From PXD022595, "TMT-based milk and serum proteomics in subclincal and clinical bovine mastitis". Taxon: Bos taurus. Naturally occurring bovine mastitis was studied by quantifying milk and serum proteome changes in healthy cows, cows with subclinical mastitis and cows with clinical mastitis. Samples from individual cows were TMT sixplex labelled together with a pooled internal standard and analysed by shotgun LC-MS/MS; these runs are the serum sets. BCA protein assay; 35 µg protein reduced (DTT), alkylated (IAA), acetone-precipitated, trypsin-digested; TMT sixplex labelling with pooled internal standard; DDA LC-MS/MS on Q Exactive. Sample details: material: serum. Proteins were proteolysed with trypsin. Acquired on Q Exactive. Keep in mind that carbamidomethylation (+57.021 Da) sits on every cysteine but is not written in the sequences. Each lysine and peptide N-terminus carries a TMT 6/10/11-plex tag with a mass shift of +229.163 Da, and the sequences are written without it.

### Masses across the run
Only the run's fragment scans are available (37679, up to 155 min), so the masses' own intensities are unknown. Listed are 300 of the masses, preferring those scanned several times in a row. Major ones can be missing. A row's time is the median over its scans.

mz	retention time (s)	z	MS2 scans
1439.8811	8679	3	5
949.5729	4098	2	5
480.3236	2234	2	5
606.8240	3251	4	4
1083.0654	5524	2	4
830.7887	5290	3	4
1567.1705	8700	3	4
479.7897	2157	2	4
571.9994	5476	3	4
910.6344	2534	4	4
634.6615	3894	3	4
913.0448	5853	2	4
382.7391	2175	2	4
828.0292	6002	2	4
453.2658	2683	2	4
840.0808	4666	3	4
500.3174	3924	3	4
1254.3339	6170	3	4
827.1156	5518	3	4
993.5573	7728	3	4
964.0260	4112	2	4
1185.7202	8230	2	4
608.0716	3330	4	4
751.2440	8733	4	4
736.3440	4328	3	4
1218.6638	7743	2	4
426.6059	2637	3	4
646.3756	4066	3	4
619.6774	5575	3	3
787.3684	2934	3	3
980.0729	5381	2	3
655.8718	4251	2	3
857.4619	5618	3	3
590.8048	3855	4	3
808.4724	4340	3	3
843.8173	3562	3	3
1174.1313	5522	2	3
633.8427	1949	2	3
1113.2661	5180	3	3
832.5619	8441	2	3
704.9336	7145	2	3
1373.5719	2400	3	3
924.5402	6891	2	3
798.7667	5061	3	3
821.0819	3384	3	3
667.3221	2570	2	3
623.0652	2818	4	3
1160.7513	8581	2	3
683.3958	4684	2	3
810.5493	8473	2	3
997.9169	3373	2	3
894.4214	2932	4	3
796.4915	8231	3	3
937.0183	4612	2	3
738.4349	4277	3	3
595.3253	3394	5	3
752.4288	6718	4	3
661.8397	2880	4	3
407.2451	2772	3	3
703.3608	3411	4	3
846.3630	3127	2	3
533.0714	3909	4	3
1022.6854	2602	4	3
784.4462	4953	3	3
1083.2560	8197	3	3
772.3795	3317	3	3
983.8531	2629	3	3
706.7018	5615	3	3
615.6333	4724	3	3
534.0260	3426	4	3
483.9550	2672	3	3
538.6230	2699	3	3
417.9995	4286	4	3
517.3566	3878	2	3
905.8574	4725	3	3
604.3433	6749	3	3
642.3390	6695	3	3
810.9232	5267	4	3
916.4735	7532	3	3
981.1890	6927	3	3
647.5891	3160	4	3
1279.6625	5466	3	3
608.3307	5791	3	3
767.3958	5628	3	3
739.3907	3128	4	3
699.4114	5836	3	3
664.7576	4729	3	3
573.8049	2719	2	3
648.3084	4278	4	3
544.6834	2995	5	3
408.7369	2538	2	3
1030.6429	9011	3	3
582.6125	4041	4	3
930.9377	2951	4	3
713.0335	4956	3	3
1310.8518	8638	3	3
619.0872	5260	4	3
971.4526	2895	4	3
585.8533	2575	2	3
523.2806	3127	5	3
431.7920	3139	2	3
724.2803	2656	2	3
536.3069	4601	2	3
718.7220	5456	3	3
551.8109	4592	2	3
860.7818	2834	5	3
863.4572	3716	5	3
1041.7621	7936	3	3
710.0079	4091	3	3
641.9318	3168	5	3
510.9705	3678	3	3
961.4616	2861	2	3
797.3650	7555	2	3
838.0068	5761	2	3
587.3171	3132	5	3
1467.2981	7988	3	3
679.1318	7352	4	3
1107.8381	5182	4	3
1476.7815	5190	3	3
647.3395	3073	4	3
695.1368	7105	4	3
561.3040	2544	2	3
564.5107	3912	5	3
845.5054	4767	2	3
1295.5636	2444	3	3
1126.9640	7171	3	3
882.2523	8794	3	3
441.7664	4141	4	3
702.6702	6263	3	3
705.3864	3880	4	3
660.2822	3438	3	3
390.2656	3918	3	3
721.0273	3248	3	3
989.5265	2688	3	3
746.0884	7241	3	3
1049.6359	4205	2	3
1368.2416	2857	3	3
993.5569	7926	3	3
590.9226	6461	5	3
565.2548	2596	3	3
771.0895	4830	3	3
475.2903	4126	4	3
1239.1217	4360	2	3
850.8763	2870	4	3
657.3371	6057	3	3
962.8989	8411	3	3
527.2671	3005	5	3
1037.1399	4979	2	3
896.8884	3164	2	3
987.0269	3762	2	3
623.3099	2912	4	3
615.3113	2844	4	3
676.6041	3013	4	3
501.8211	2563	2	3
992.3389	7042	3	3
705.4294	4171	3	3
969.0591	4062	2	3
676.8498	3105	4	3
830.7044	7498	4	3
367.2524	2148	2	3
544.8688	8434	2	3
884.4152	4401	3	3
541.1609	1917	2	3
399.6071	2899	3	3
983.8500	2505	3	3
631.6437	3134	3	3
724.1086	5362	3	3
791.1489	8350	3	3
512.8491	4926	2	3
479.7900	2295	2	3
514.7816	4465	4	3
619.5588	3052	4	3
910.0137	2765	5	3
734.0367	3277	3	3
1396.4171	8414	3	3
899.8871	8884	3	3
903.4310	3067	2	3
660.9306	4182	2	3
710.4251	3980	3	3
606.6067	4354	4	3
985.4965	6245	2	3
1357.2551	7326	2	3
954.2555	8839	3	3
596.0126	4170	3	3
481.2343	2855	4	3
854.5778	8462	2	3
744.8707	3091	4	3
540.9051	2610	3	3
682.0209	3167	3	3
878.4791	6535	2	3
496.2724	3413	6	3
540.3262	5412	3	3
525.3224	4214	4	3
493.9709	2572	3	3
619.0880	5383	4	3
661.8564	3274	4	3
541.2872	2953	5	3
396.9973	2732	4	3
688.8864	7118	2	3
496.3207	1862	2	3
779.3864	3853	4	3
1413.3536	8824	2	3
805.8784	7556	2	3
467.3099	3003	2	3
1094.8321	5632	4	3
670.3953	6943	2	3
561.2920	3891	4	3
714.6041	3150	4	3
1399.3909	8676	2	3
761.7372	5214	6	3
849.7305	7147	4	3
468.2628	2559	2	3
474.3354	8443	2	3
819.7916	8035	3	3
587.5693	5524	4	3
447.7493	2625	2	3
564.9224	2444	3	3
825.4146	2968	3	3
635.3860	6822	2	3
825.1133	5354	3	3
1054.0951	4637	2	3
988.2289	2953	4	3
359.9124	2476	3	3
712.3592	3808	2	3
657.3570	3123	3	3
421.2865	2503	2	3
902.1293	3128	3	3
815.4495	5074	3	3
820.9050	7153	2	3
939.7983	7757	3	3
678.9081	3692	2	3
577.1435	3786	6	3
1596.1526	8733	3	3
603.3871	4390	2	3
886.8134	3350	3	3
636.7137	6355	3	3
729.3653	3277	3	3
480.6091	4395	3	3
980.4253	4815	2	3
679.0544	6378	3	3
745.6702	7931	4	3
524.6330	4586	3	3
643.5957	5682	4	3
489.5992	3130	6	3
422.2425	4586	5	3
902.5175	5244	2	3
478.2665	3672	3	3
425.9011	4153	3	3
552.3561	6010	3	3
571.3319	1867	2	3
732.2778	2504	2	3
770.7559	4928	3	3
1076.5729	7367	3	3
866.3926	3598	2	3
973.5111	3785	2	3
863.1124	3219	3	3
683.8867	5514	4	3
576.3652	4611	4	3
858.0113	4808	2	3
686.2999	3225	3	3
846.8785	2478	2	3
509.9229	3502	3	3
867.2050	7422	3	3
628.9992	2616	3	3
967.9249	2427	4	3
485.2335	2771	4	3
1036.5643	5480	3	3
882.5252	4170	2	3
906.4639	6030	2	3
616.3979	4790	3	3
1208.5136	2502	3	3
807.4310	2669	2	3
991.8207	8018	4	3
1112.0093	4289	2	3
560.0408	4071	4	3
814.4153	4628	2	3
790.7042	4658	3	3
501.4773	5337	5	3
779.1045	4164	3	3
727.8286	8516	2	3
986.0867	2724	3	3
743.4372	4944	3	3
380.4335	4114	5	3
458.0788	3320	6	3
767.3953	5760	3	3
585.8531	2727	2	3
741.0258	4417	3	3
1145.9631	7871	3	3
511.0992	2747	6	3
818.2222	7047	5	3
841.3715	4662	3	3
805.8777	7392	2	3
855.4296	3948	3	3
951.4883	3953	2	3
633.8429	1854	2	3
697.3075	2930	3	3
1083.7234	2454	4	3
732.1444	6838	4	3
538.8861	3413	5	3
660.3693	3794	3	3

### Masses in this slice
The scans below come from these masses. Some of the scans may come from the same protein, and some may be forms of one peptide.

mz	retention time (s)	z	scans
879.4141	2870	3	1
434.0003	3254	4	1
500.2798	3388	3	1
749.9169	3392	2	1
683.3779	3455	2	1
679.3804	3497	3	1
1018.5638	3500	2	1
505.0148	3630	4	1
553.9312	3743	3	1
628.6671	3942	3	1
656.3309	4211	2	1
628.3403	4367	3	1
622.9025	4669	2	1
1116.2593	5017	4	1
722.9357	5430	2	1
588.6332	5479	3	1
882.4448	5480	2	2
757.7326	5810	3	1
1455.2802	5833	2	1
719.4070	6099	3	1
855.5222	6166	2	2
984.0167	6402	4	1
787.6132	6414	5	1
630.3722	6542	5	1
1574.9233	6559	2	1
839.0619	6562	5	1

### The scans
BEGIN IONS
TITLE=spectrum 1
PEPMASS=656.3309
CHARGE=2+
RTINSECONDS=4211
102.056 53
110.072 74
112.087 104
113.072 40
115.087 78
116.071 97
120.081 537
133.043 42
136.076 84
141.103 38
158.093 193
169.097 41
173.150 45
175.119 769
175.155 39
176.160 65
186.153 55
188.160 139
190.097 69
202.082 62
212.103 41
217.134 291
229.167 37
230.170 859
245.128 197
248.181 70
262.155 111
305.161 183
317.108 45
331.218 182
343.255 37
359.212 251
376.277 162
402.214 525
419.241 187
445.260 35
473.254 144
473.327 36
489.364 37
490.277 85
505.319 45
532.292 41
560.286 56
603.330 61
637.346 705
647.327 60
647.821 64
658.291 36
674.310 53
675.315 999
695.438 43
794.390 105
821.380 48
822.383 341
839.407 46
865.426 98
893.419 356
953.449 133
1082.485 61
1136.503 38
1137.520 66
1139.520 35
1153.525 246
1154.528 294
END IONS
Peak annotations: 175.119 (y1), 419.241 (y3), 490.277 (y4), 637.346 (y5), 839.407 (y7), 953.449 (y8), 359.212 (b1), 473.254 (b2), 560.286 (b3), 675.315 (b4), 822.383 (b5), 893.419 (b6), 158.093 (y1-NH3), 305.161 (y2-NH3), 402.214 (y3-NH3), 658.291 (b4-NH3), 331.218 (a1), 445.260 (a2), 532.292 (a3), 794.390 (a5), 865.426 (a6), 647.327 (prec-H2O^2), 647.821 (prec-NH3^2), 141.103 (AP-CO internal), 169.097 (AP internal), 202.082 (NS internal), 217.134 (PF-CO internal), 245.128 (PF internal), 317.108 (NSD internal), 102.056 (imm. E), 112.087 (imm. R-NH3), 120.081 (imm. F), 230.170 (intact tag)
Assignment: ENSDFAPFR [almost certain]

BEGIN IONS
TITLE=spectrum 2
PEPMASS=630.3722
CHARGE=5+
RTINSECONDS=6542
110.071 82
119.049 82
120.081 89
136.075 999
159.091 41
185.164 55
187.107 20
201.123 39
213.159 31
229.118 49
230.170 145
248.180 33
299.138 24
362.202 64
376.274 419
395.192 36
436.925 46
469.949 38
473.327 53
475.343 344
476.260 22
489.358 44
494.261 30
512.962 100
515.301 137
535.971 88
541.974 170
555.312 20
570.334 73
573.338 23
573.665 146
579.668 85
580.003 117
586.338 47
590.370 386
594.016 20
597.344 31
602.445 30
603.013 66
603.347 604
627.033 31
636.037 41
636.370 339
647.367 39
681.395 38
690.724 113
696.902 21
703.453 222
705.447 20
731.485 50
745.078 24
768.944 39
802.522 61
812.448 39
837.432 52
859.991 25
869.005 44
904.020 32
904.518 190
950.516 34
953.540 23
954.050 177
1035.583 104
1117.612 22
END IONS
Peak annotations: 376.274 (y1), 475.343 (y2), 590.370 (y3), 703.453 (y4), 802.522 (y5), 515.301 (b3), 586.338 (b4), 362.202 (b5^2), 476.260 (b7^2), 436.925 (b8^3), 469.949 (b9^3), 768.944 (b10^2), 512.962 (b10^3), 541.974 (b11^3), 869.005 (b12^2), 579.668 (b12^3), 904.518 (b13^2), 603.347 (b13^3), 954.050 (b14^2), 636.370 (b14^3), 1035.583 (b15^2), 690.724 (b15^3), 745.078 (b16^3), 573.338 (y3-NH3), 859.991 (b12-H2O^2), 185.164 (LV-CO internal), 201.123 (SI internal), 213.159 (LV internal), 229.118 (LD internal), 110.071 (imm. H), 136.075 (imm. Y), 230.170 (intact tag), 580.003 (b12^3+i)
Assignment: VADAHLDKVESIAVYYLVLDVK [almost certain]

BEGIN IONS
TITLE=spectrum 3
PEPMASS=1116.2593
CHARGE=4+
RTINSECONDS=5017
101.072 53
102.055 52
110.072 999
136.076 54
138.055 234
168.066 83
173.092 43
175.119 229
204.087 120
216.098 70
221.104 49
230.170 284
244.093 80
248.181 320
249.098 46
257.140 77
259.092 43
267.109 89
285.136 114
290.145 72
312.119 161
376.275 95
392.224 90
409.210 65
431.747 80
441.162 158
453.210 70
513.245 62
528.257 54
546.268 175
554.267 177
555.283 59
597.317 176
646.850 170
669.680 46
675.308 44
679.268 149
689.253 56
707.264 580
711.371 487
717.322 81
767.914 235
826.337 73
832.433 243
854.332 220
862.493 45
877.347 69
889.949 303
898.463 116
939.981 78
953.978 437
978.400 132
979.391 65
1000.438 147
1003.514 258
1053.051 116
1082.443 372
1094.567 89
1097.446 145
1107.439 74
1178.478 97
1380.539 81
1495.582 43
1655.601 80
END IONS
Peak annotations: 175.119 (y1), 290.145 (y2), 453.210 (y3), 717.322 (y5), 877.347 (y6), 978.400 (y7), 1107.439 (y8), 1178.478 (y9), 1380.539 (y11), 1655.601 (y13), 862.493 (b3), 431.747 (b3^2), 597.317 (b6^2), 646.850 (b7^2), 711.371 (b8^2), 767.914 (b9^2), 832.433 (b10^2), 889.949 (b11^2), 953.978 (b12^2), 1003.514 (b13^2), 1053.051 (b14^2), 1094.567 (b15-H2O^2), 173.092 (TA internal), 216.098 (SQ internal), 244.093 (DQ internal), 101.072 (imm. Q), 102.055 (imm. E), 136.076 (imm. Y), 230.170 (intact tag)
Assignment: KCDTTEVELEDQVVTASQSNICDSDAETCYTYDR via the M+1 peak [highly likely]

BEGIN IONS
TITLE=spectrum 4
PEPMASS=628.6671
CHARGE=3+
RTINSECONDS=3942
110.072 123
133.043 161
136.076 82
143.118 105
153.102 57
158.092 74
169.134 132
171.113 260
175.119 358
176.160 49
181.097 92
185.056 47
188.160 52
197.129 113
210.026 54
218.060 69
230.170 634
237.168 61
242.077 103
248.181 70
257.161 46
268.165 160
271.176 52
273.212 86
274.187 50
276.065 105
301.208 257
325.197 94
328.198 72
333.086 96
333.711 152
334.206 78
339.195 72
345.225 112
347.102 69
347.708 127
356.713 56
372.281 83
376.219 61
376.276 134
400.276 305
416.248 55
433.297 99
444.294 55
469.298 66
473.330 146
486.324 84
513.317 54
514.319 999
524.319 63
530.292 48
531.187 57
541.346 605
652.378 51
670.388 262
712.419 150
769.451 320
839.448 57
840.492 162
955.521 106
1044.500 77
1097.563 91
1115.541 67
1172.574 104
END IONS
Peak annotations: 175.119 (y1), 274.187 (y2), 345.225 (y3), 444.294 (y4), 541.346 (y5), 271.176 (y5^2), 670.388 (y6), 840.492 (y8), 955.521 (y9), 1172.574 (y11), 301.208 (b1), 400.276 (b2), 514.319 (b3), 712.419 (b5), 1044.500 (b8), 1115.541 (b9), 158.092 (y1-NH3), 257.161 (y2-NH3), 328.198 (y3-NH3), 524.319 (y5-NH3), 652.378 (y6-H2O), 273.212 (a1), 372.281 (a2), 486.324 (a3), 143.118 (AV-CO internal), 169.134 (PV-CO internal), 171.113 (AV internal), 197.129 (PV internal), 218.060 (GC internal), 268.165 (PVA internal), 276.065 (CD internal), 333.086 (GCD internal), 347.102 (CDA internal), 531.187 (PTGCD internal), 133.043 (imm. C(cam)), 230.170 (intact tag)
Assignment: AVNPTGCDAVEPVAVR [almost certain]

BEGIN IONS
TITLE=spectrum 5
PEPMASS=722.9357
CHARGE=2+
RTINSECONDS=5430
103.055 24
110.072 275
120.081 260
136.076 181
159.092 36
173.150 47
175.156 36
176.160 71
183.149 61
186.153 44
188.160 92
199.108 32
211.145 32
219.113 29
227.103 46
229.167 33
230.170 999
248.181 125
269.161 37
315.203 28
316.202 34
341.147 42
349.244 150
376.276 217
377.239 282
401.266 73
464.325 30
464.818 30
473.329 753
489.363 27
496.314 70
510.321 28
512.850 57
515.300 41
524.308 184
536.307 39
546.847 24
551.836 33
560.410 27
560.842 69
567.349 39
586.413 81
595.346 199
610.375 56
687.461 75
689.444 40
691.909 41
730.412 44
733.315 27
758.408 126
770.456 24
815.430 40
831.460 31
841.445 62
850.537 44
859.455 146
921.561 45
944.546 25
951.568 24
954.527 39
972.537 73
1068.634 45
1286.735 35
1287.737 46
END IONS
Peak annotations: 376.276 (y1), 473.329 (y2), 586.413 (y3), 687.461 (y4), 921.561 (y6), 1068.634 (y7), 377.239 (b1), 524.308 (b2), 595.346 (b3), 758.408 (b4), 859.455 (b5), 972.537 (b6), 841.445 (b5-H2O), 954.527 (b6-H2O), 349.244 (a1), 496.314 (a2), 567.349 (a3), 730.412 (a4), 831.460 (a5), 944.546 (a6), 183.149 (LP-CO internal), 211.145 (LP internal), 219.113 (FA internal), 120.081 (imm. F), 136.076 (imm. Y), 230.170 (intact tag)
Assignment: FFAYTLPK [almost certain]

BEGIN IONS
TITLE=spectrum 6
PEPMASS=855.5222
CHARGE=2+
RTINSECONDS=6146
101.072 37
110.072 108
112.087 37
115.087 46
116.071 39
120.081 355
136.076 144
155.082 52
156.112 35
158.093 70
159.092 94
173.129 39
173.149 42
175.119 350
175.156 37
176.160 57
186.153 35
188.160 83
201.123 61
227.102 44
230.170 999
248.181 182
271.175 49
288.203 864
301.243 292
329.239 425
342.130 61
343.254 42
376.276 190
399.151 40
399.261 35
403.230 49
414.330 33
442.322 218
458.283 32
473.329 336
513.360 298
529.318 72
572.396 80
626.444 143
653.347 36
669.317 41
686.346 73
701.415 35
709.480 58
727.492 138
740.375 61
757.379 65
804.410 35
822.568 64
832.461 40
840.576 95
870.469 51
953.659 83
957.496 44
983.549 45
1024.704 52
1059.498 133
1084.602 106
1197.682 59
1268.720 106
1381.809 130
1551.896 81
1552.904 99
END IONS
Peak annotations: 175.119 (y1), 288.203 (y2), 403.230 (y3), 686.346 (y6), 757.379 (y7), 870.469 (y8), 983.549 (y9), 1084.602 (y10), 1197.682 (y11), 1268.720 (y12), 1381.809 (y13), 329.239 (b1), 442.322 (b2), 513.360 (b3), 626.444 (b4), 727.492 (b5), 840.576 (b6), 953.659 (b7), 1024.704 (b8), 158.093 (y1-NH3), 271.175 (y2-NH3), 669.317 (y6-NH3), 709.480 (b5-H2O), 822.568 (b6-H2O), 301.243 (a1), 414.330 (a2), 155.082 (GP internal), 227.102 (PE internal), 342.130 (PED internal), 399.151 (GPED internal), 399.261 (IAIT internal), 112.087 (imm. R-NH3), 230.170 (intact tag)
Assignment: VIAITLLAGPEDLR [almost certain]

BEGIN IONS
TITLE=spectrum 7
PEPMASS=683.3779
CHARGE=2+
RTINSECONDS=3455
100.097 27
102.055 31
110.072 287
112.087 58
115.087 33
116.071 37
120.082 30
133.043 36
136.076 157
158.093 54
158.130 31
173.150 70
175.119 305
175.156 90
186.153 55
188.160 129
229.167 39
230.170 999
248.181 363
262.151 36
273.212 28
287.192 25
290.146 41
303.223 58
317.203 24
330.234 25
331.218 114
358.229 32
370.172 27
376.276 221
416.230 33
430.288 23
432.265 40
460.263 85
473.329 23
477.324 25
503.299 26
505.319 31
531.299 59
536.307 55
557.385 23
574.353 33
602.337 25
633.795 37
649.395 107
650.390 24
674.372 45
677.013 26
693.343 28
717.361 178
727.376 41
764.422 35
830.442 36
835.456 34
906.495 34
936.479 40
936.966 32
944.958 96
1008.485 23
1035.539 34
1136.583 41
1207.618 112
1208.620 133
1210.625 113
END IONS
Peak annotations: 376.276 (y1), 536.307 (y2), 649.395 (y3), 764.422 (y4), 835.456 (y5), 906.495 (y6), 1035.539 (y7), 331.218 (b1), 460.263 (b2), 531.299 (b3), 602.337 (b4), 717.361 (b5), 830.442 (b6), 303.223 (a1), 432.265 (a2), 503.299 (a3), 674.372 (prec-H2O^2), 102.055 (imm. E), 133.043 (imm. C(cam)), 230.170 (intact tag)
Assignment: TEAADLCK [almost certain]

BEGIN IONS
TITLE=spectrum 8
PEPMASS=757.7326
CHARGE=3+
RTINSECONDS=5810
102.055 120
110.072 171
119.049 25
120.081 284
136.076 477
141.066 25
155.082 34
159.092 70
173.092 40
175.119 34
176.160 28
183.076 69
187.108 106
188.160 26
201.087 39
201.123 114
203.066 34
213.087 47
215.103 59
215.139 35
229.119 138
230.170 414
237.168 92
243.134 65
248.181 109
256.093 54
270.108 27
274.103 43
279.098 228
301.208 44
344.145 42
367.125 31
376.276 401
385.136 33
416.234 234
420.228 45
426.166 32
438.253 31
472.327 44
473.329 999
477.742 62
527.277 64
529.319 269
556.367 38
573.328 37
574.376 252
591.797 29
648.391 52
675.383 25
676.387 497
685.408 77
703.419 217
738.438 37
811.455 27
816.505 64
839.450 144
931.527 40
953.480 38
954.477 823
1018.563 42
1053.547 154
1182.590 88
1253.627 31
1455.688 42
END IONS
Peak annotations: 376.276 (y1), 473.329 (y2), 237.168 (y2^2), 574.376 (y3), 703.419 (y4), 816.505 (y5), 931.527 (y6), 1018.563 (y7), 301.208 (b1), 416.234 (b2), 529.319 (b3), 676.387 (b4), 839.450 (b5), 954.477 (b6), 1053.547 (b7), 1182.590 (b8), 1253.627 (b9), 1455.688 (b11), 556.367 (y3-H2O), 685.408 (y4-H2O), 648.391 (a4), 811.455 (a5), 173.092 (EA-CO internal), 183.076 (EA-H2O internal), 187.108 (DV-CO internal), 201.087 (EA internal), 201.123 (DL-CO internal), 203.066 (SD internal), 215.103 (DV internal), 215.139 (LE-CO internal), 229.119 (DL internal), 243.134 (LE internal), 256.093 (ASD-H2O internal), 274.103 (ASD internal), 279.098 (YD internal), 344.145 (DVE internal), 426.166 (FYD internal), 102.055 (imm. E), 120.081 (imm. F), 136.076 (imm. Y), 230.170 (intact tag)
Assignment: ADLFYDVEASDLETPK [almost certain]

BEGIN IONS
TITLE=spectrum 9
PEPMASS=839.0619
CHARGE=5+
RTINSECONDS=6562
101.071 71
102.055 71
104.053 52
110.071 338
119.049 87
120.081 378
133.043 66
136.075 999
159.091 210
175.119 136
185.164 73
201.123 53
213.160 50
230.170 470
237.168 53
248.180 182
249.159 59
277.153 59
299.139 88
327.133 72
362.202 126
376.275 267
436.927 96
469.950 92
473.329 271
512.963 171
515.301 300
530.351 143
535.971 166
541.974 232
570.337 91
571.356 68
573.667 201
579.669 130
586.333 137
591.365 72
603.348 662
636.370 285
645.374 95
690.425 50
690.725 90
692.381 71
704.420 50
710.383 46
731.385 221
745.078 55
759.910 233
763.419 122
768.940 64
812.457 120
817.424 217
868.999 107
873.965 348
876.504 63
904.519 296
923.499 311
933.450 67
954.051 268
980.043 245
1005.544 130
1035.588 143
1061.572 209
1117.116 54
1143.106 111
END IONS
Compared with scan 2, this peptide measures about 1043.45 Da heavier. The peaks in common include that scan's b12^3, b13^2, b13^3, b14^2, b14^3, b15^2, b15^3 and b16^3.
Peak annotations: 175.119 (y1), 571.356 (y5), 731.385 (y6), 933.450 (y8), 710.383 (y10^2), 759.910 (y11^2), 817.424 (y12^2), 873.965 (y13^2), 923.499 (y14^2), 980.043 (y15^2), 1061.572 (y16^2), 1143.106 (y17^2), 515.301 (b3), 586.333 (b4), 362.202 (b5^2), 436.927 (b8^3), 704.420 (b9^2), 469.950 (b9^3), 768.940 (b10^2), 512.963 (b10^3), 812.457 (b11^2), 541.974 (b11^3), 868.999 (b12^2), 579.669 (b12^3), 904.519 (b13^2), 603.348 (b13^3), 954.051 (b14^2), 636.370 (b14^3), 1035.588 (b15^2), 690.725 (b15^3), 1117.116 (b16^2), 745.078 (b16^3), 185.164 (LV-CO internal), 201.123 (SI internal), 213.160 (LV internal), 249.159 (YL-CO internal), 277.153 (YL internal), 299.139 (YY-CO internal), 327.133 (YY internal), 102.055 (imm. E), 110.071 (imm. H), 133.043 (imm. C(cam)), 136.075 (imm. Y), 230.170 (intact tag)
Assignment: VADAHLDKVESIAVYYLVLDVKESDCPVLSR [almost certain]

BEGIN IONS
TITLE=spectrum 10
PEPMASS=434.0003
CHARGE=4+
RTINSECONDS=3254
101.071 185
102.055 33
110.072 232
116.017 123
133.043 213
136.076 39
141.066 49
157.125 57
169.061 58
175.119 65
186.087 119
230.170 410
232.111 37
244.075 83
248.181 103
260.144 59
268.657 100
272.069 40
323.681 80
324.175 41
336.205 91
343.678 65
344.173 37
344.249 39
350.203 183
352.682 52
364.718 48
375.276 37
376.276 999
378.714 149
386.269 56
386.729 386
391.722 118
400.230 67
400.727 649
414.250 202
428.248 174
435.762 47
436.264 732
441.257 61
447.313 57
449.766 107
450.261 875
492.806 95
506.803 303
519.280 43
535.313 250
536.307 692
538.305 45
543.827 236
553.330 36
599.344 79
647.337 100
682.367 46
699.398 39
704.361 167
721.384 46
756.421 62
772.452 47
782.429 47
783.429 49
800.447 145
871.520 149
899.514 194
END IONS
Peak annotations: 376.276 (y1), 536.307 (y2), 268.657 (y2^2), 721.384 (y4), 386.269 (b1), 699.398 (b4), 350.203 (b4^2), 800.447 (b5), 400.727 (b5^2), 899.514 (b6), 450.261 (b6^2), 506.803 (b7^2), 535.313 (b8^2), 599.344 (b9^2), 519.280 (y2-NH3), 260.144 (y2-NH3^2), 647.337 (y3-NH3), 324.175 (y3-NH3^2), 704.361 (y4-NH3), 352.682 (y4-NH3^2), 553.330 (b3-NH3), 682.367 (b4-NH3), 782.429 (b5-H2O), 391.722 (b5-H2O^2), 441.257 (b6-H2O^2), 772.452 (a5), 871.520 (a6), 186.087 (GQ internal), 101.071 (imm. Q), 102.055 (imm. E), 133.043 (imm. C(cam)), 230.170 (intact tag)
Assignment: RPSETVIGQCK [almost certain]

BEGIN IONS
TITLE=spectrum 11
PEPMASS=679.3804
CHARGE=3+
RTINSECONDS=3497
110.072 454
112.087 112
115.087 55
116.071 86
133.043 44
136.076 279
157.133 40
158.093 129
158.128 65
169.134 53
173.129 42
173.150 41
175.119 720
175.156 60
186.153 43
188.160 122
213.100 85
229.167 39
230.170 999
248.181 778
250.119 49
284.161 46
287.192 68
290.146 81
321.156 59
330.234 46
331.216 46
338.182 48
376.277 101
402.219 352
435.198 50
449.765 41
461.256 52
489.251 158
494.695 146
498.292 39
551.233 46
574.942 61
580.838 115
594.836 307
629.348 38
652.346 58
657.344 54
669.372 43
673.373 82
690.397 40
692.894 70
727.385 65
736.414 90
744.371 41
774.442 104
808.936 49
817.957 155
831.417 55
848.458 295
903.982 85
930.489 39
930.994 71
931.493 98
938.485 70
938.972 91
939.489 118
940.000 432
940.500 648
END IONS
Peak annotations: 175.119 (y1), 338.182 (y2), 652.346 (y5), 848.458 (y7), 690.397 (y10^2), 774.442 (y12^2), 817.957 (y13^2), 287.192 (b1), 402.219 (b2), 489.251 (b3), 657.344 (b5), 744.371 (b6), 831.417 (b7), 594.836 (b8^2), 692.894 (b10^2), 736.414 (b11^2), 158.093 (y1-NH3), 321.156 (y2-NH3), 435.198 (y3-NH3), 461.256 (a3), 629.348 (a5), 673.373 (prec-H2O^3), 284.161 (PVS internal), 112.087 (imm. R-NH3), 136.076 (imm. Y), 230.170 (intact tag)
Assignment: GDSPASSKPVSINYR [almost certain]

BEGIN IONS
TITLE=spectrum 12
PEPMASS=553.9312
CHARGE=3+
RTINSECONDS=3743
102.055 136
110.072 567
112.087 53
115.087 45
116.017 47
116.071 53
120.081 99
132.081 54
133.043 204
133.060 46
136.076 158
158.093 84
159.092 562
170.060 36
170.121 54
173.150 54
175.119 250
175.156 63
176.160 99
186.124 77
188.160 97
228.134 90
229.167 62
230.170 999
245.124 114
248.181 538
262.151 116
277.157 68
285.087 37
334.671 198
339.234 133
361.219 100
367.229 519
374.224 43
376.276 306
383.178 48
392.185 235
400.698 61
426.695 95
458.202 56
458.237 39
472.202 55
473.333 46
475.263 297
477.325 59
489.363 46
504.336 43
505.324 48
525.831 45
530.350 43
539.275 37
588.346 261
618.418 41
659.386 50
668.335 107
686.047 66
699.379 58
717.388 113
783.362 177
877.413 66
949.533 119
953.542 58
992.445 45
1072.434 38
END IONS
Peak annotations: 175.119 (y1), 262.151 (y2), 361.219 (y3), 475.263 (y4), 588.346 (y5), 717.388 (y6), 877.413 (y7), 992.445 (y8), 367.229 (b1), 277.157 (b2^2), 668.335 (b3), 334.671 (b3^2), 783.362 (b4), 392.185 (b4^2), 472.202 (b5^2), 1072.434 (b6), 158.093 (y1-NH3), 245.124 (y2-NH3), 458.237 (y4-NH3), 699.379 (y6-H2O), 383.178 (b4-H2O^2), 339.234 (a1), 228.134 (LN internal), 102.055 (imm. E), 110.072 (imm. H), 112.087 (imm. R-NH3), 133.043 (imm. C(cam)), 159.092 (imm. W), 230.170 (intact tag)
Assignment: HWDDCELNVSR [almost certain]

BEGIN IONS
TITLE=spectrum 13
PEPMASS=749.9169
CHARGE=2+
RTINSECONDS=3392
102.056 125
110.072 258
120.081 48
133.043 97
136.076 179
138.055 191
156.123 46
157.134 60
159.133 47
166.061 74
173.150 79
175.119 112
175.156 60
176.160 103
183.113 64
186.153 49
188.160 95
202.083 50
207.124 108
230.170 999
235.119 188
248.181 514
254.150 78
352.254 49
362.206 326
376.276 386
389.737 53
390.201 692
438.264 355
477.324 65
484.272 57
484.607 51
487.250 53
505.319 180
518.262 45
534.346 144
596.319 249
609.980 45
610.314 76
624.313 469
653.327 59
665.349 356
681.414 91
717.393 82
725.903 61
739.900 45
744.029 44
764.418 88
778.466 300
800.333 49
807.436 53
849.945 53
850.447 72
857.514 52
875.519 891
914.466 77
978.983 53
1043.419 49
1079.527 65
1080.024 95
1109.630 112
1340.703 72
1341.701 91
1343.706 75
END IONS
Peak annotations: 376.276 (y1), 477.324 (y2), 534.346 (y3), 681.414 (y4), 778.466 (y5), 389.737 (y5^2), 875.519 (y6), 438.264 (y6^2), 1109.630 (y8), 390.201 (b1), 487.250 (b2), 624.313 (b3), 857.514 (y6-H2O), 362.206 (a1), 596.319 (a3), 207.124 (PH-CO internal), 235.119 (PH internal), 110.072 (imm. H), 120.081 (imm. F), 133.043 (imm. C(cam)), 230.170 (intact tag)
Assignment: CPHPPFGTK [almost certain]

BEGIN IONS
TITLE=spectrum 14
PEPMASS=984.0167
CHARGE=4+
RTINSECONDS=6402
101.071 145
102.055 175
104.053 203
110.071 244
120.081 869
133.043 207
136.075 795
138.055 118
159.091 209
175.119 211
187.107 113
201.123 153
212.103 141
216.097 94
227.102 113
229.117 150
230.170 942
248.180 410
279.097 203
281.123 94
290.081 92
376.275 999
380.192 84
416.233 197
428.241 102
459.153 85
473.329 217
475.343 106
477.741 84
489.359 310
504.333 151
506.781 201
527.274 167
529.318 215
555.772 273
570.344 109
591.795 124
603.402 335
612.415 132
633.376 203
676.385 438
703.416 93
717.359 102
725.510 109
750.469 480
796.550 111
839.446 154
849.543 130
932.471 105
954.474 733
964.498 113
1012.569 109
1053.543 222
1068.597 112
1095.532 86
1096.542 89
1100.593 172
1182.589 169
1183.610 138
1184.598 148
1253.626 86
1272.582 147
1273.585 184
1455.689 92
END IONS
Compared with scan 8, the neutral mass is about 1661.86 Da heavier. Recurring here: that scan's b4, b5, b6, b7, b8, b9, b11 and y1.
Peak annotations: 376.275 (y1), 489.359 (y2), 603.402 (y3), 750.469 (y4), 849.543 (y5), 416.233 (b2), 529.318 (b3), 676.385 (b4), 839.446 (b5), 954.474 (b6), 1053.543 (b7), 1182.589 (b8), 1253.626 (b9), 1455.689 (b11), 1184.598 (b17^2), 201.123 (VT internal), 216.097 (TN internal), 229.117 (DL internal), 279.097 (YD internal), 290.081 (CE internal), 570.344 (PKD internal), 102.055 (imm. E), 120.081 (imm. F), 133.043 (imm. C(cam)), 136.075 (imm. Y), 230.170 (intact tag)
Assignment: ADLFYDVEASDLETPKDIVTNCEVFNLK [almost certain]

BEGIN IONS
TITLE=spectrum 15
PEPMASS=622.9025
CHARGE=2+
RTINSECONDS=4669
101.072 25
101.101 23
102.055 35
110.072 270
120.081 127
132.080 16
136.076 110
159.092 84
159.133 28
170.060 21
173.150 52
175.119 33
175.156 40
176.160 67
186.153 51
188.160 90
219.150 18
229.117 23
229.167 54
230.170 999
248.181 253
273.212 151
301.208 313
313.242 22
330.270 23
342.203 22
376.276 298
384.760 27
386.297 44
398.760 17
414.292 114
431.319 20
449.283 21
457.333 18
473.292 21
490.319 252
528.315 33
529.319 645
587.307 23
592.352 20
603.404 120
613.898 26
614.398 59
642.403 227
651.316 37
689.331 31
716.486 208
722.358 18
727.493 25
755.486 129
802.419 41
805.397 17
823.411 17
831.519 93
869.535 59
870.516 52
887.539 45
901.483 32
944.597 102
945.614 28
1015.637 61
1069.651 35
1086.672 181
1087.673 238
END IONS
Peak annotations: 376.276 (y1), 490.319 (y2), 603.404 (y3), 716.486 (y4), 831.519 (y5), 944.597 (y6), 301.208 (b1), 414.292 (b2), 529.319 (b3), 642.403 (b4), 755.486 (b5), 869.535 (b6), 473.292 (y2-NH3), 273.212 (a1), 386.297 (a2), 727.493 (a5), 613.898 (prec-H2O^2), 229.117 (LD internal), 342.203 (LDL internal), 230.170 (intact tag)
Assignment: ALDLINK [almost certain]

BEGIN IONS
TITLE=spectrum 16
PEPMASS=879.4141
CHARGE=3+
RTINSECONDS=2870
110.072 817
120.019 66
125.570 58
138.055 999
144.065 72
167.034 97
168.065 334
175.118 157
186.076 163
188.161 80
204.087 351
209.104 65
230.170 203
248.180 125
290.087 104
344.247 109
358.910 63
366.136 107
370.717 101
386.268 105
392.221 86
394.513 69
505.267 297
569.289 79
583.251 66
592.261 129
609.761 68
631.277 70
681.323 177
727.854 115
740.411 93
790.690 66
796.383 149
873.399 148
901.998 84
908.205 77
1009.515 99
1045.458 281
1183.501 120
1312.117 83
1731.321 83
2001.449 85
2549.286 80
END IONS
Peak annotations: 175.118 (y1), 681.323 (y5), 1045.458 (y8), 386.268 (b1), 740.411 (b5), 370.717 (b5^2), 1009.515 (b8), 505.267 (b8^2), 727.854 (b13^2), 796.383 (b14^2), 583.251 (y9-NH3^2), 873.399 (prec-H2O^3), 110.072 (imm. H), 230.170 (intact tag)
Assignment: RPGAEPGN[Deamidated]EGSTAHSYNQYSQR [highly likely]

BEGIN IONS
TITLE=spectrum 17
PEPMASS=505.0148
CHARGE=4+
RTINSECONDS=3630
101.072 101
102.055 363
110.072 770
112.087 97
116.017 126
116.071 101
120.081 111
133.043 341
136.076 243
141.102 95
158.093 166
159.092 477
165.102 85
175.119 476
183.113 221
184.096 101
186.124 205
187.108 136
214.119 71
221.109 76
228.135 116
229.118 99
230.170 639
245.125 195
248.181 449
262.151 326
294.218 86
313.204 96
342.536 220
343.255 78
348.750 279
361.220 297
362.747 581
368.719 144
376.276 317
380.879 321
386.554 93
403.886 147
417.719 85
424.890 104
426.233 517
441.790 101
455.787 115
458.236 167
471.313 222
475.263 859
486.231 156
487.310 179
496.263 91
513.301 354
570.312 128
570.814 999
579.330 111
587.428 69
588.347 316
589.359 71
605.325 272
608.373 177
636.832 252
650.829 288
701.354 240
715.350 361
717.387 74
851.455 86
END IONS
Compared with scan 12, the neutral mass is about 357.26 Da heavier. Shared peaks include that scan's y1, y2, y3, y4, y5 and y6. Shifted by that mass, divided by the ion's charge: that scan's b2^2 to 455.787 (b3^2 here), b3^2 to 513.301 (b4^2 here), b4^2 to 570.814 (b5^2 here), b5^2 to 650.829 (b6^2 here).
Peak annotations: 175.119 (y1), 262.151 (y2), 361.220 (y3), 475.263 (y4), 588.347 (y5), 717.387 (y6), 587.428 (b1), 294.218 (b1^2), 362.747 (b2^2), 455.787 (b3^2), 513.301 (b4^2), 342.536 (b4^3), 570.814 (b5^2), 380.879 (b5^3), 650.829 (b6^2), 715.350 (b7^2), 158.093 (y1-NH3), 245.125 (y2-NH3), 458.236 (y4-NH3), 186.124 (NV-CO internal), 187.108 (VS internal), 214.119 (NV internal), 228.135 (LN internal), 102.055 (imm. E), 110.072 (imm. H), 112.087 (imm. R-NH3), 133.043 (imm. C(cam)), 159.092 (imm. W), 230.170 (intact tag)
Assignment: KHWDDCELNVSR [almost certain]

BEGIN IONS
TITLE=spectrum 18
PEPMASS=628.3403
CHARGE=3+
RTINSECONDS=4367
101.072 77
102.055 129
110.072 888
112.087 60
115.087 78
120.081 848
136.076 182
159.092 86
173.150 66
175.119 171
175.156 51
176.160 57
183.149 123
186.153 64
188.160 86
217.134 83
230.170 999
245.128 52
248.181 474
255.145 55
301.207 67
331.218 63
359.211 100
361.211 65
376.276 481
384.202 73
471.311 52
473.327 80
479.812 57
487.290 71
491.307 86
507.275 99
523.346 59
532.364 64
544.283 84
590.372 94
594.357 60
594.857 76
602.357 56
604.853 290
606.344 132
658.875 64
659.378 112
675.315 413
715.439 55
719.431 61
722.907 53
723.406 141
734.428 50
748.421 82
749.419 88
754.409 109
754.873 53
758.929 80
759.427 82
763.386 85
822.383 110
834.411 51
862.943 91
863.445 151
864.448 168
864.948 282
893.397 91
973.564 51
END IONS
Against scan 1, this peptide measures about 571.35 Da heavier. Shared peaks include that scan's b1, b4 and b5.
Peak annotations: 376.276 (y1), 491.307 (y2), 590.372 (y3), 604.853 (y8^2), 359.211 (b1), 675.315 (b4), 822.383 (b5), 973.564 (y6-NH3), 487.290 (y6-NH3^2), 331.218 (a1), 102.055 (imm. E), 112.087 (imm. R-NH3), 120.081 (imm. F), 230.170 (intact tag)
Assignment: ENSDFAPFRVDK [almost certain]

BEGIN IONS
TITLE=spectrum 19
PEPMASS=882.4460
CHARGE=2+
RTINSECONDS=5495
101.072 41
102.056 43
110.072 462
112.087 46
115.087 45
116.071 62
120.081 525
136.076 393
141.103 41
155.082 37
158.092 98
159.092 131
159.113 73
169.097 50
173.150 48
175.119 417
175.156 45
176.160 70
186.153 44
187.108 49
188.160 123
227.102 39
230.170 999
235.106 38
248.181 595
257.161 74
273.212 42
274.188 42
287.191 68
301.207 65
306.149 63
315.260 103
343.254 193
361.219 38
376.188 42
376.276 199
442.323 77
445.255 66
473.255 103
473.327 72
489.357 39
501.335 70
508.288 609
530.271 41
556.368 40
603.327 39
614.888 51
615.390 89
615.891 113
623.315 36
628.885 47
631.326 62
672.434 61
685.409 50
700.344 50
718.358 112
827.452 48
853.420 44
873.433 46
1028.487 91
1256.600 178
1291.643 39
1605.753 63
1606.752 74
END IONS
Peak annotations: 175.119 (y1), 274.188 (y2), 361.219 (y3), 508.288 (y4), 623.315 (y5), 1291.643 (y11), 287.191 (b1), 473.255 (b3), 631.326 (b5), 718.358 (b6), 1028.487 (b8), 1256.600 (b10), 158.092 (y1-NH3), 257.161 (y2-NH3), 700.344 (b6-H2O), 603.327 (a5), 873.433 (prec-H2O^2), 376.188 (FLD internal), 102.056 (imm. E), 112.087 (imm. R-NH3), 120.081 (imm. F), 136.076 (imm. Y), 230.170 (intact tag)
Assignment: GGEGTSYFLDFSVR [almost certain]

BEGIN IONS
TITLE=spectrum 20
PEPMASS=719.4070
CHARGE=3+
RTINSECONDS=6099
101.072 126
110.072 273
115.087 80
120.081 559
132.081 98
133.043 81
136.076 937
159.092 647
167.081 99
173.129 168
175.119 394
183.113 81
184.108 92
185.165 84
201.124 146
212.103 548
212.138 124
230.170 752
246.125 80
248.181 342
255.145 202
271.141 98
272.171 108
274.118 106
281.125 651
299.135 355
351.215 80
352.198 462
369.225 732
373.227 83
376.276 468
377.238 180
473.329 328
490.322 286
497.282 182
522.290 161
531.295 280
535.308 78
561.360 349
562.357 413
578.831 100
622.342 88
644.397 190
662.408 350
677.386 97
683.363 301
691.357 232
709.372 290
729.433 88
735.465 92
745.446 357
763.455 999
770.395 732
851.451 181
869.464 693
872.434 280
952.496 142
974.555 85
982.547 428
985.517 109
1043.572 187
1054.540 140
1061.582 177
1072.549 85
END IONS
Peak annotations: 175.119 (y1), 272.171 (y2), 369.225 (y3), 497.282 (y4), 683.363 (y5), 770.395 (y6), 869.464 (y7), 982.547 (y8), 377.238 (b1), 490.322 (b2), 561.360 (b3), 662.408 (b4), 763.455 (b5), 974.555 (b7), 1061.582 (b8), 255.145 (y2-NH3), 351.215 (y3-H2O), 352.198 (y3-NH3), 851.451 (y7-H2O), 644.397 (b4-H2O), 745.446 (b5-H2O), 1043.572 (b8-H2O), 735.465 (a5), 173.129 (SL-CO internal), 183.113 (SL-H2O internal), 184.108 (PN-CO internal), 201.124 (SL internal), 212.103 (PN internal), 246.125 (SW-CO internal), 274.118 (SW internal), 281.125 (PNS-H2O internal), 299.135 (PNS internal), 101.072 (imm. Q), 120.081 (imm. F), 159.092 (imm. W), 230.170 (intact tag)
Assignment: FLATTPNSLLVSWQPPR [almost certain]

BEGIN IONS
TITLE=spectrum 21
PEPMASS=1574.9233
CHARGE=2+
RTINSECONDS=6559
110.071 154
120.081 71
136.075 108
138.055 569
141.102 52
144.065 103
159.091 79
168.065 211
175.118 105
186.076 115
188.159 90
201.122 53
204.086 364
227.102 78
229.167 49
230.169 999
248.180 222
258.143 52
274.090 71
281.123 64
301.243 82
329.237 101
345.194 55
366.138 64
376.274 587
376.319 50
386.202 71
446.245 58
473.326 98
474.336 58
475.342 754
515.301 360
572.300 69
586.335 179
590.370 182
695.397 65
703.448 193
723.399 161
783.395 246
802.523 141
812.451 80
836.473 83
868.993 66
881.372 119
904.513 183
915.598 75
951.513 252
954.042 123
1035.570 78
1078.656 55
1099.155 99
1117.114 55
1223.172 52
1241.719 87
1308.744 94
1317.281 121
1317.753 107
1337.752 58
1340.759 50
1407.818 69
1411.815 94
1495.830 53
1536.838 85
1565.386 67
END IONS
Peak annotations: 376.274 (y1), 475.342 (y2), 590.370 (y3), 703.448 (y4), 802.523 (y5), 915.598 (y6), 1078.656 (y7), 1241.719 (y8), 1411.815 (y10), 1099.155 (y15^2), 1317.281 (y19^2), 329.237 (b1), 515.301 (b3), 586.335 (b4), 723.399 (b5), 836.473 (b6), 951.513 (b7), 1308.744 (b8), 1407.818 (b9), 1536.838 (b10), 812.451 (b11^2), 868.993 (b12^2), 904.513 (b13^2), 954.042 (b14^2), 1035.570 (b15^2), 1117.114 (b16^2), 1223.172 (b18^2), 301.243 (a1), 695.397 (a5), 1565.386 (prec-H2O^2), 201.122 (SI internal), 110.071 (imm. H), 136.075 (imm. Y), 230.169 (intact tag)
Assignment: VADAHLDKVESIAVYYLVLDVK via the M+1 peak [almost certain]

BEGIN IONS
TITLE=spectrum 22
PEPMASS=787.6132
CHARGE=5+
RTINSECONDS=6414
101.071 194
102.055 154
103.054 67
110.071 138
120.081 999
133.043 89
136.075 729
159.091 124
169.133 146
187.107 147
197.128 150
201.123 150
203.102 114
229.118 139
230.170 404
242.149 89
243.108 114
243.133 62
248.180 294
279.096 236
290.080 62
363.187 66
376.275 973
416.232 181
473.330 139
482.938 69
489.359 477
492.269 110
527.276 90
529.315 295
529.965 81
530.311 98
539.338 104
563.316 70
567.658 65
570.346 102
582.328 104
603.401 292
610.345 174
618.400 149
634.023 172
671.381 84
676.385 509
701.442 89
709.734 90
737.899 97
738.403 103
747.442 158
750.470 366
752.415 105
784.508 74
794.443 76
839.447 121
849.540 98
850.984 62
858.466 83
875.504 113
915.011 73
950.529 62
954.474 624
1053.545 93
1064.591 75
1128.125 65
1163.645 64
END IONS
Peak annotations: 376.275 (y1), 489.359 (y2), 603.401 (y3), 750.470 (y4), 849.540 (y5), 416.232 (b2), 529.315 (b3), 676.385 (b4), 839.447 (b5), 954.474 (b6), 1053.545 (b7), 201.123 (VT internal), 229.118 (DL internal), 243.133 (LE internal), 279.096 (YD internal), 290.080 (CE internal), 570.346 (PKD internal), 102.055 (imm. E), 120.081 (imm. F), 133.043 (imm. C(cam)), 136.075 (imm. Y), 230.170 (intact tag)
Assignment: ADLFYDVEASDLETPKDIVTNCEVFNLK via the M+1 peak [about even] / ADLFYDVEASDLETPKDIVTN[Deamidated]CEVFNLK [about even]
The 1 Da shift has two readings: isotope or deamidation.

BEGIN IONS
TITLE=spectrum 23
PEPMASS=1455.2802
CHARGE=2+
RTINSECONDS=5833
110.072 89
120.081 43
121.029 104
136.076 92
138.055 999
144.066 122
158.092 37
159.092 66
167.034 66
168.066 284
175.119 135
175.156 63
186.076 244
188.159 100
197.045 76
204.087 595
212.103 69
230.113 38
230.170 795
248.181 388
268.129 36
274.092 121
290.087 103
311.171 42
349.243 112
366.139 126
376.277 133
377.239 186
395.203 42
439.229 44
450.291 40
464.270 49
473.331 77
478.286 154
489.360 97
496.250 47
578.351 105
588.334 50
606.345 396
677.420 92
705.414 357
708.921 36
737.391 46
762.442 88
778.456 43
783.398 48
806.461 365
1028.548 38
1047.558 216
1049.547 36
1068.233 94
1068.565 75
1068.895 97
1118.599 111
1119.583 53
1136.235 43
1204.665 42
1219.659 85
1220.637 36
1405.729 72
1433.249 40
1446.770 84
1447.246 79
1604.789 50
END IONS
Peak annotations: 175.119 (y1), 395.203 (y3), 496.250 (y4), 737.391 (y6), 1047.558 (y9), 1118.599 (y10), 1219.659 (y11), 1405.729 (y12), 377.239 (b1), 478.286 (b2), 606.345 (b3), 705.414 (b4), 806.461 (b5), 1204.665 (b9), 158.092 (y1-NH3), 588.334 (b3-H2O), 349.243 (a1), 450.291 (a2), 578.351 (a3), 677.420 (a4), 1446.770 (prec-NH3^2), 311.171 (PNV internal), 439.229 (PNVQ internal), 120.081 (imm. F), 136.076 (imm. Y), 159.092 (imm. W), 230.170 (intact tag)
Assignment: FTQVTPTSLTAQWTAPNVQLTGYR [highly likely]

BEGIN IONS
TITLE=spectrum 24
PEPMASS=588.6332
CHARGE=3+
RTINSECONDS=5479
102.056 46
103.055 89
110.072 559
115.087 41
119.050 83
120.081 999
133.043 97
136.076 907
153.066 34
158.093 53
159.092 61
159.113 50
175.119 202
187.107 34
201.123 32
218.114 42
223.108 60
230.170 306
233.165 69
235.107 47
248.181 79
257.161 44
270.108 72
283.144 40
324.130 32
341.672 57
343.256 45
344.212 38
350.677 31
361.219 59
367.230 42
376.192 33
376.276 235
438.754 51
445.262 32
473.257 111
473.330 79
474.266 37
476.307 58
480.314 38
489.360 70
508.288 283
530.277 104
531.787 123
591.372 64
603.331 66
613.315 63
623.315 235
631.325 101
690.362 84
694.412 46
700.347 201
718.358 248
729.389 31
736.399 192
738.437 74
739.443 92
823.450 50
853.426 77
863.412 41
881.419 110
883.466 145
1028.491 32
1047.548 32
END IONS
The same neutral mass as scan 19, in a different charge state and at about the same time. Shared peaks include that scan's b3, b5, b6, b8, y1, y3, y4 and y5.
Peak annotations: 175.119 (y1), 361.219 (y3), 508.288 (y4), 623.315 (y5), 736.399 (y6), 883.466 (y7), 344.212 (b2), 473.257 (b3), 530.277 (b4), 631.325 (b5), 718.358 (b6), 881.419 (b7), 1028.491 (b8), 158.093 (y1-NH3), 257.161 (y2-NH3), 613.315 (b5-H2O), 700.347 (b6-H2O), 863.412 (b7-H2O), 445.262 (a3), 603.331 (a5), 690.362 (a6), 853.426 (a7), 159.113 (SV-CO internal), 187.107 (SV internal), 235.107 (FS internal), 102.056 (imm. E), 120.081 (imm. F), 136.076 (imm. Y), 230.170 (intact tag)
Assignment: GGEGTSYFLDFSVR [almost certain]

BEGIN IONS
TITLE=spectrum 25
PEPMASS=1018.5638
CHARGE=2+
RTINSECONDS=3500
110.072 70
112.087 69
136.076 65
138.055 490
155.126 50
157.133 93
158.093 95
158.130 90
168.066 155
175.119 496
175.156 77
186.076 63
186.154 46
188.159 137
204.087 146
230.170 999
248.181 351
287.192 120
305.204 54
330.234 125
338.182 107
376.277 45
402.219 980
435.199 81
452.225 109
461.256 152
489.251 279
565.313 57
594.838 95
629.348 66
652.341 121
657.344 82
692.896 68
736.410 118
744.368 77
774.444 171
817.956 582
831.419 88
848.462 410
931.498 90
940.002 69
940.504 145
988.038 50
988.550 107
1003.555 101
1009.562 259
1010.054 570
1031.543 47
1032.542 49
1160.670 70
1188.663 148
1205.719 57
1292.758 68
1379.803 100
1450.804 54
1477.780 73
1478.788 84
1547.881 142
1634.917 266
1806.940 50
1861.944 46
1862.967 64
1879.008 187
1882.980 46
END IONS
The same neutral mass as scan 11, at another charge and at about the same time. Recurring here: scan 11's b10^2, b11^2, y1, y2, y5, y7, y12^2 and y13^2.
Peak annotations: 175.119 (y1), 338.182 (y2), 452.225 (y3), 565.313 (y4), 652.341 (y5), 848.462 (y7), 1205.719 (y8), 1292.758 (y9), 1379.803 (y10), 1450.804 (y11), 1547.881 (y12), 774.444 (y12^2), 1634.917 (y13), 817.956 (y13^2), 287.192 (b1), 402.219 (b2), 489.251 (b3), 657.344 (b5), 744.368 (b6), 831.419 (b7), 1188.663 (b8), 594.838 (b8^2), 692.896 (b10^2), 736.410 (b11^2), 931.498 (b14^2), 158.093 (y1-NH3), 435.199 (y3-NH3), 461.256 (a3), 629.348 (a5), 1160.670 (a8), 1009.562 (prec-H2O^2), 1010.054 (prec-NH3^2), 112.087 (imm. R-NH3), 136.076 (imm. Y), 230.170 (intact tag)
Assignment: GDSPASSKPVSINYR [almost certain]

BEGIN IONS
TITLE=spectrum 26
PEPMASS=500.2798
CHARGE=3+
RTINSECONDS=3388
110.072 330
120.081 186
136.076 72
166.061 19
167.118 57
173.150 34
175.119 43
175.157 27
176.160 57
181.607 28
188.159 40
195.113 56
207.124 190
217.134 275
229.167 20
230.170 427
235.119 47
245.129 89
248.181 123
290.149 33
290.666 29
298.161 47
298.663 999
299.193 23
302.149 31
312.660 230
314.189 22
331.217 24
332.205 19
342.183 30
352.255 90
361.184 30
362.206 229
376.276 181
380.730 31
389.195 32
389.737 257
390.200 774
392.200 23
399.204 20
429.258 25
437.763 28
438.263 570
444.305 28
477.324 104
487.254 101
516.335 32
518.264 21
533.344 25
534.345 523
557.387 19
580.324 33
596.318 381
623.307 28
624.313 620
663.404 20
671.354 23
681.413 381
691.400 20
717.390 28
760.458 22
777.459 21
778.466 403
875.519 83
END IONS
The same neutral mass as scan 13, at another charge and at about the same time. Shared peaks include that scan's y1, y2, y3, y4, y5, y5^2, y6 and y6^2.
Peak annotations: 376.276 (y1), 477.324 (y2), 534.345 (y3), 681.413 (y4), 778.466 (y5), 389.737 (y5^2), 875.519 (y6), 438.263 (y6^2), 390.200 (b1), 487.254 (b2), 624.313 (b3), 312.660 (b3^2), 361.184 (b4^2), 516.335 (y3-H2O), 663.404 (y4-H2O), 332.205 (y4-H2O^2), 760.458 (y5-H2O), 380.730 (y5-H2O^2), 429.258 (y6-H2O^2), 362.206 (a1), 596.318 (a3), 167.118 (PP-CO internal), 195.113 (PP internal), 207.124 (PH-CO internal), 217.134 (PF-CO internal), 235.119 (PH internal), 245.129 (PF internal), 302.149 (PFG internal), 342.183 (PPF internal), 399.204 (PPFG internal), 110.072 (imm. H), 120.081 (imm. F), 230.170 (intact tag)
Assignment: CPHPPFGTK [almost certain]

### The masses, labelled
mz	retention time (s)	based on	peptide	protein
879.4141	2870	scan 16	RPGAEPGN[Deamidated]EGSTAHSYNQYSQR	FN1
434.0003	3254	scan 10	RPSETVIGQCK	HRG
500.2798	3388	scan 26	CPHPPFGTK	HRG
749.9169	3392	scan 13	CPHPPFGTK	HRG
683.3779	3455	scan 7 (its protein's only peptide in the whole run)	TEAADLCK	CD44 (rests on one peptide)
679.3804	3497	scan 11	GDSPASSKPVSINYR	FN1
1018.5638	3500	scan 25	GDSPASSKPVSINYR	FN1
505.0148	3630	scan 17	KHWDDCELNVSR	HRG
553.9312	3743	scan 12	HWDDCELNVSR	HRG
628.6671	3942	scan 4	AVNPTGCDAVEPVAVR	a variant or close relative of HRG
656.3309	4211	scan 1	ENSDFAPFR	HRG
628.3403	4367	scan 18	ENSDFAPFRVDK	HRG
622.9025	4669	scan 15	ALDLINK	HRG
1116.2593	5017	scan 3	KCDTTEVELEDQVVTASQSNICDSDAETCYTYDR via the M+1 peak	JCHAIN
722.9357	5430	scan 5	FFAYTLPK	HRG
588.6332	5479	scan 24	GGEGTSYFLDFSVR	HRG
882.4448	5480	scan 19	GGEGTSYFLDFSVR	HRG
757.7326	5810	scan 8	ADLFYDVEASDLETPK	HRG
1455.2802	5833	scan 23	FTQVTPTSLTAQWTAPNVQLTGYR	FN1
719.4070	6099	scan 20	FLATTPNSLLVSWQPPR	FN1
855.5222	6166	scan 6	VIAITLLAGPEDLR	HRG
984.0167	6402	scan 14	ADLFYDVEASDLETPKDIVTNCEVFNLK	HRG
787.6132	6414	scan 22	ADLFYDVEASDLETPKDIVTNCEVFNLK via the M+1 peak (uncertain)	HRG
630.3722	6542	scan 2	VADAHLDKVESIAVYYLVLDVK	HRG
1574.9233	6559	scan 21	VADAHLDKVESIAVYYLVLDVK via the M+1 peak	HRG
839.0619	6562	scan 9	VADAHLDKVESIAVYYLVLDVKESDCPVLSR	HRG

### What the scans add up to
- Scans 1, 2, 4, 5, 6, 8, 9, 10, 12, 13, 14, 15, 17, 18, 19, 21, 22, 24 and 26: 15 peptides of Histidine-rich glycoprotein (HRG, A0AAA9SPT2) or of its close relatives.
- Scans 11, 16, 20, 23 and 25: 4 peptides of Fibronectin (FN1, P07589). These scans cover residues 1617-1631, 1822-1845, 2003-2019 and 2427-2448 of its 2478 residues.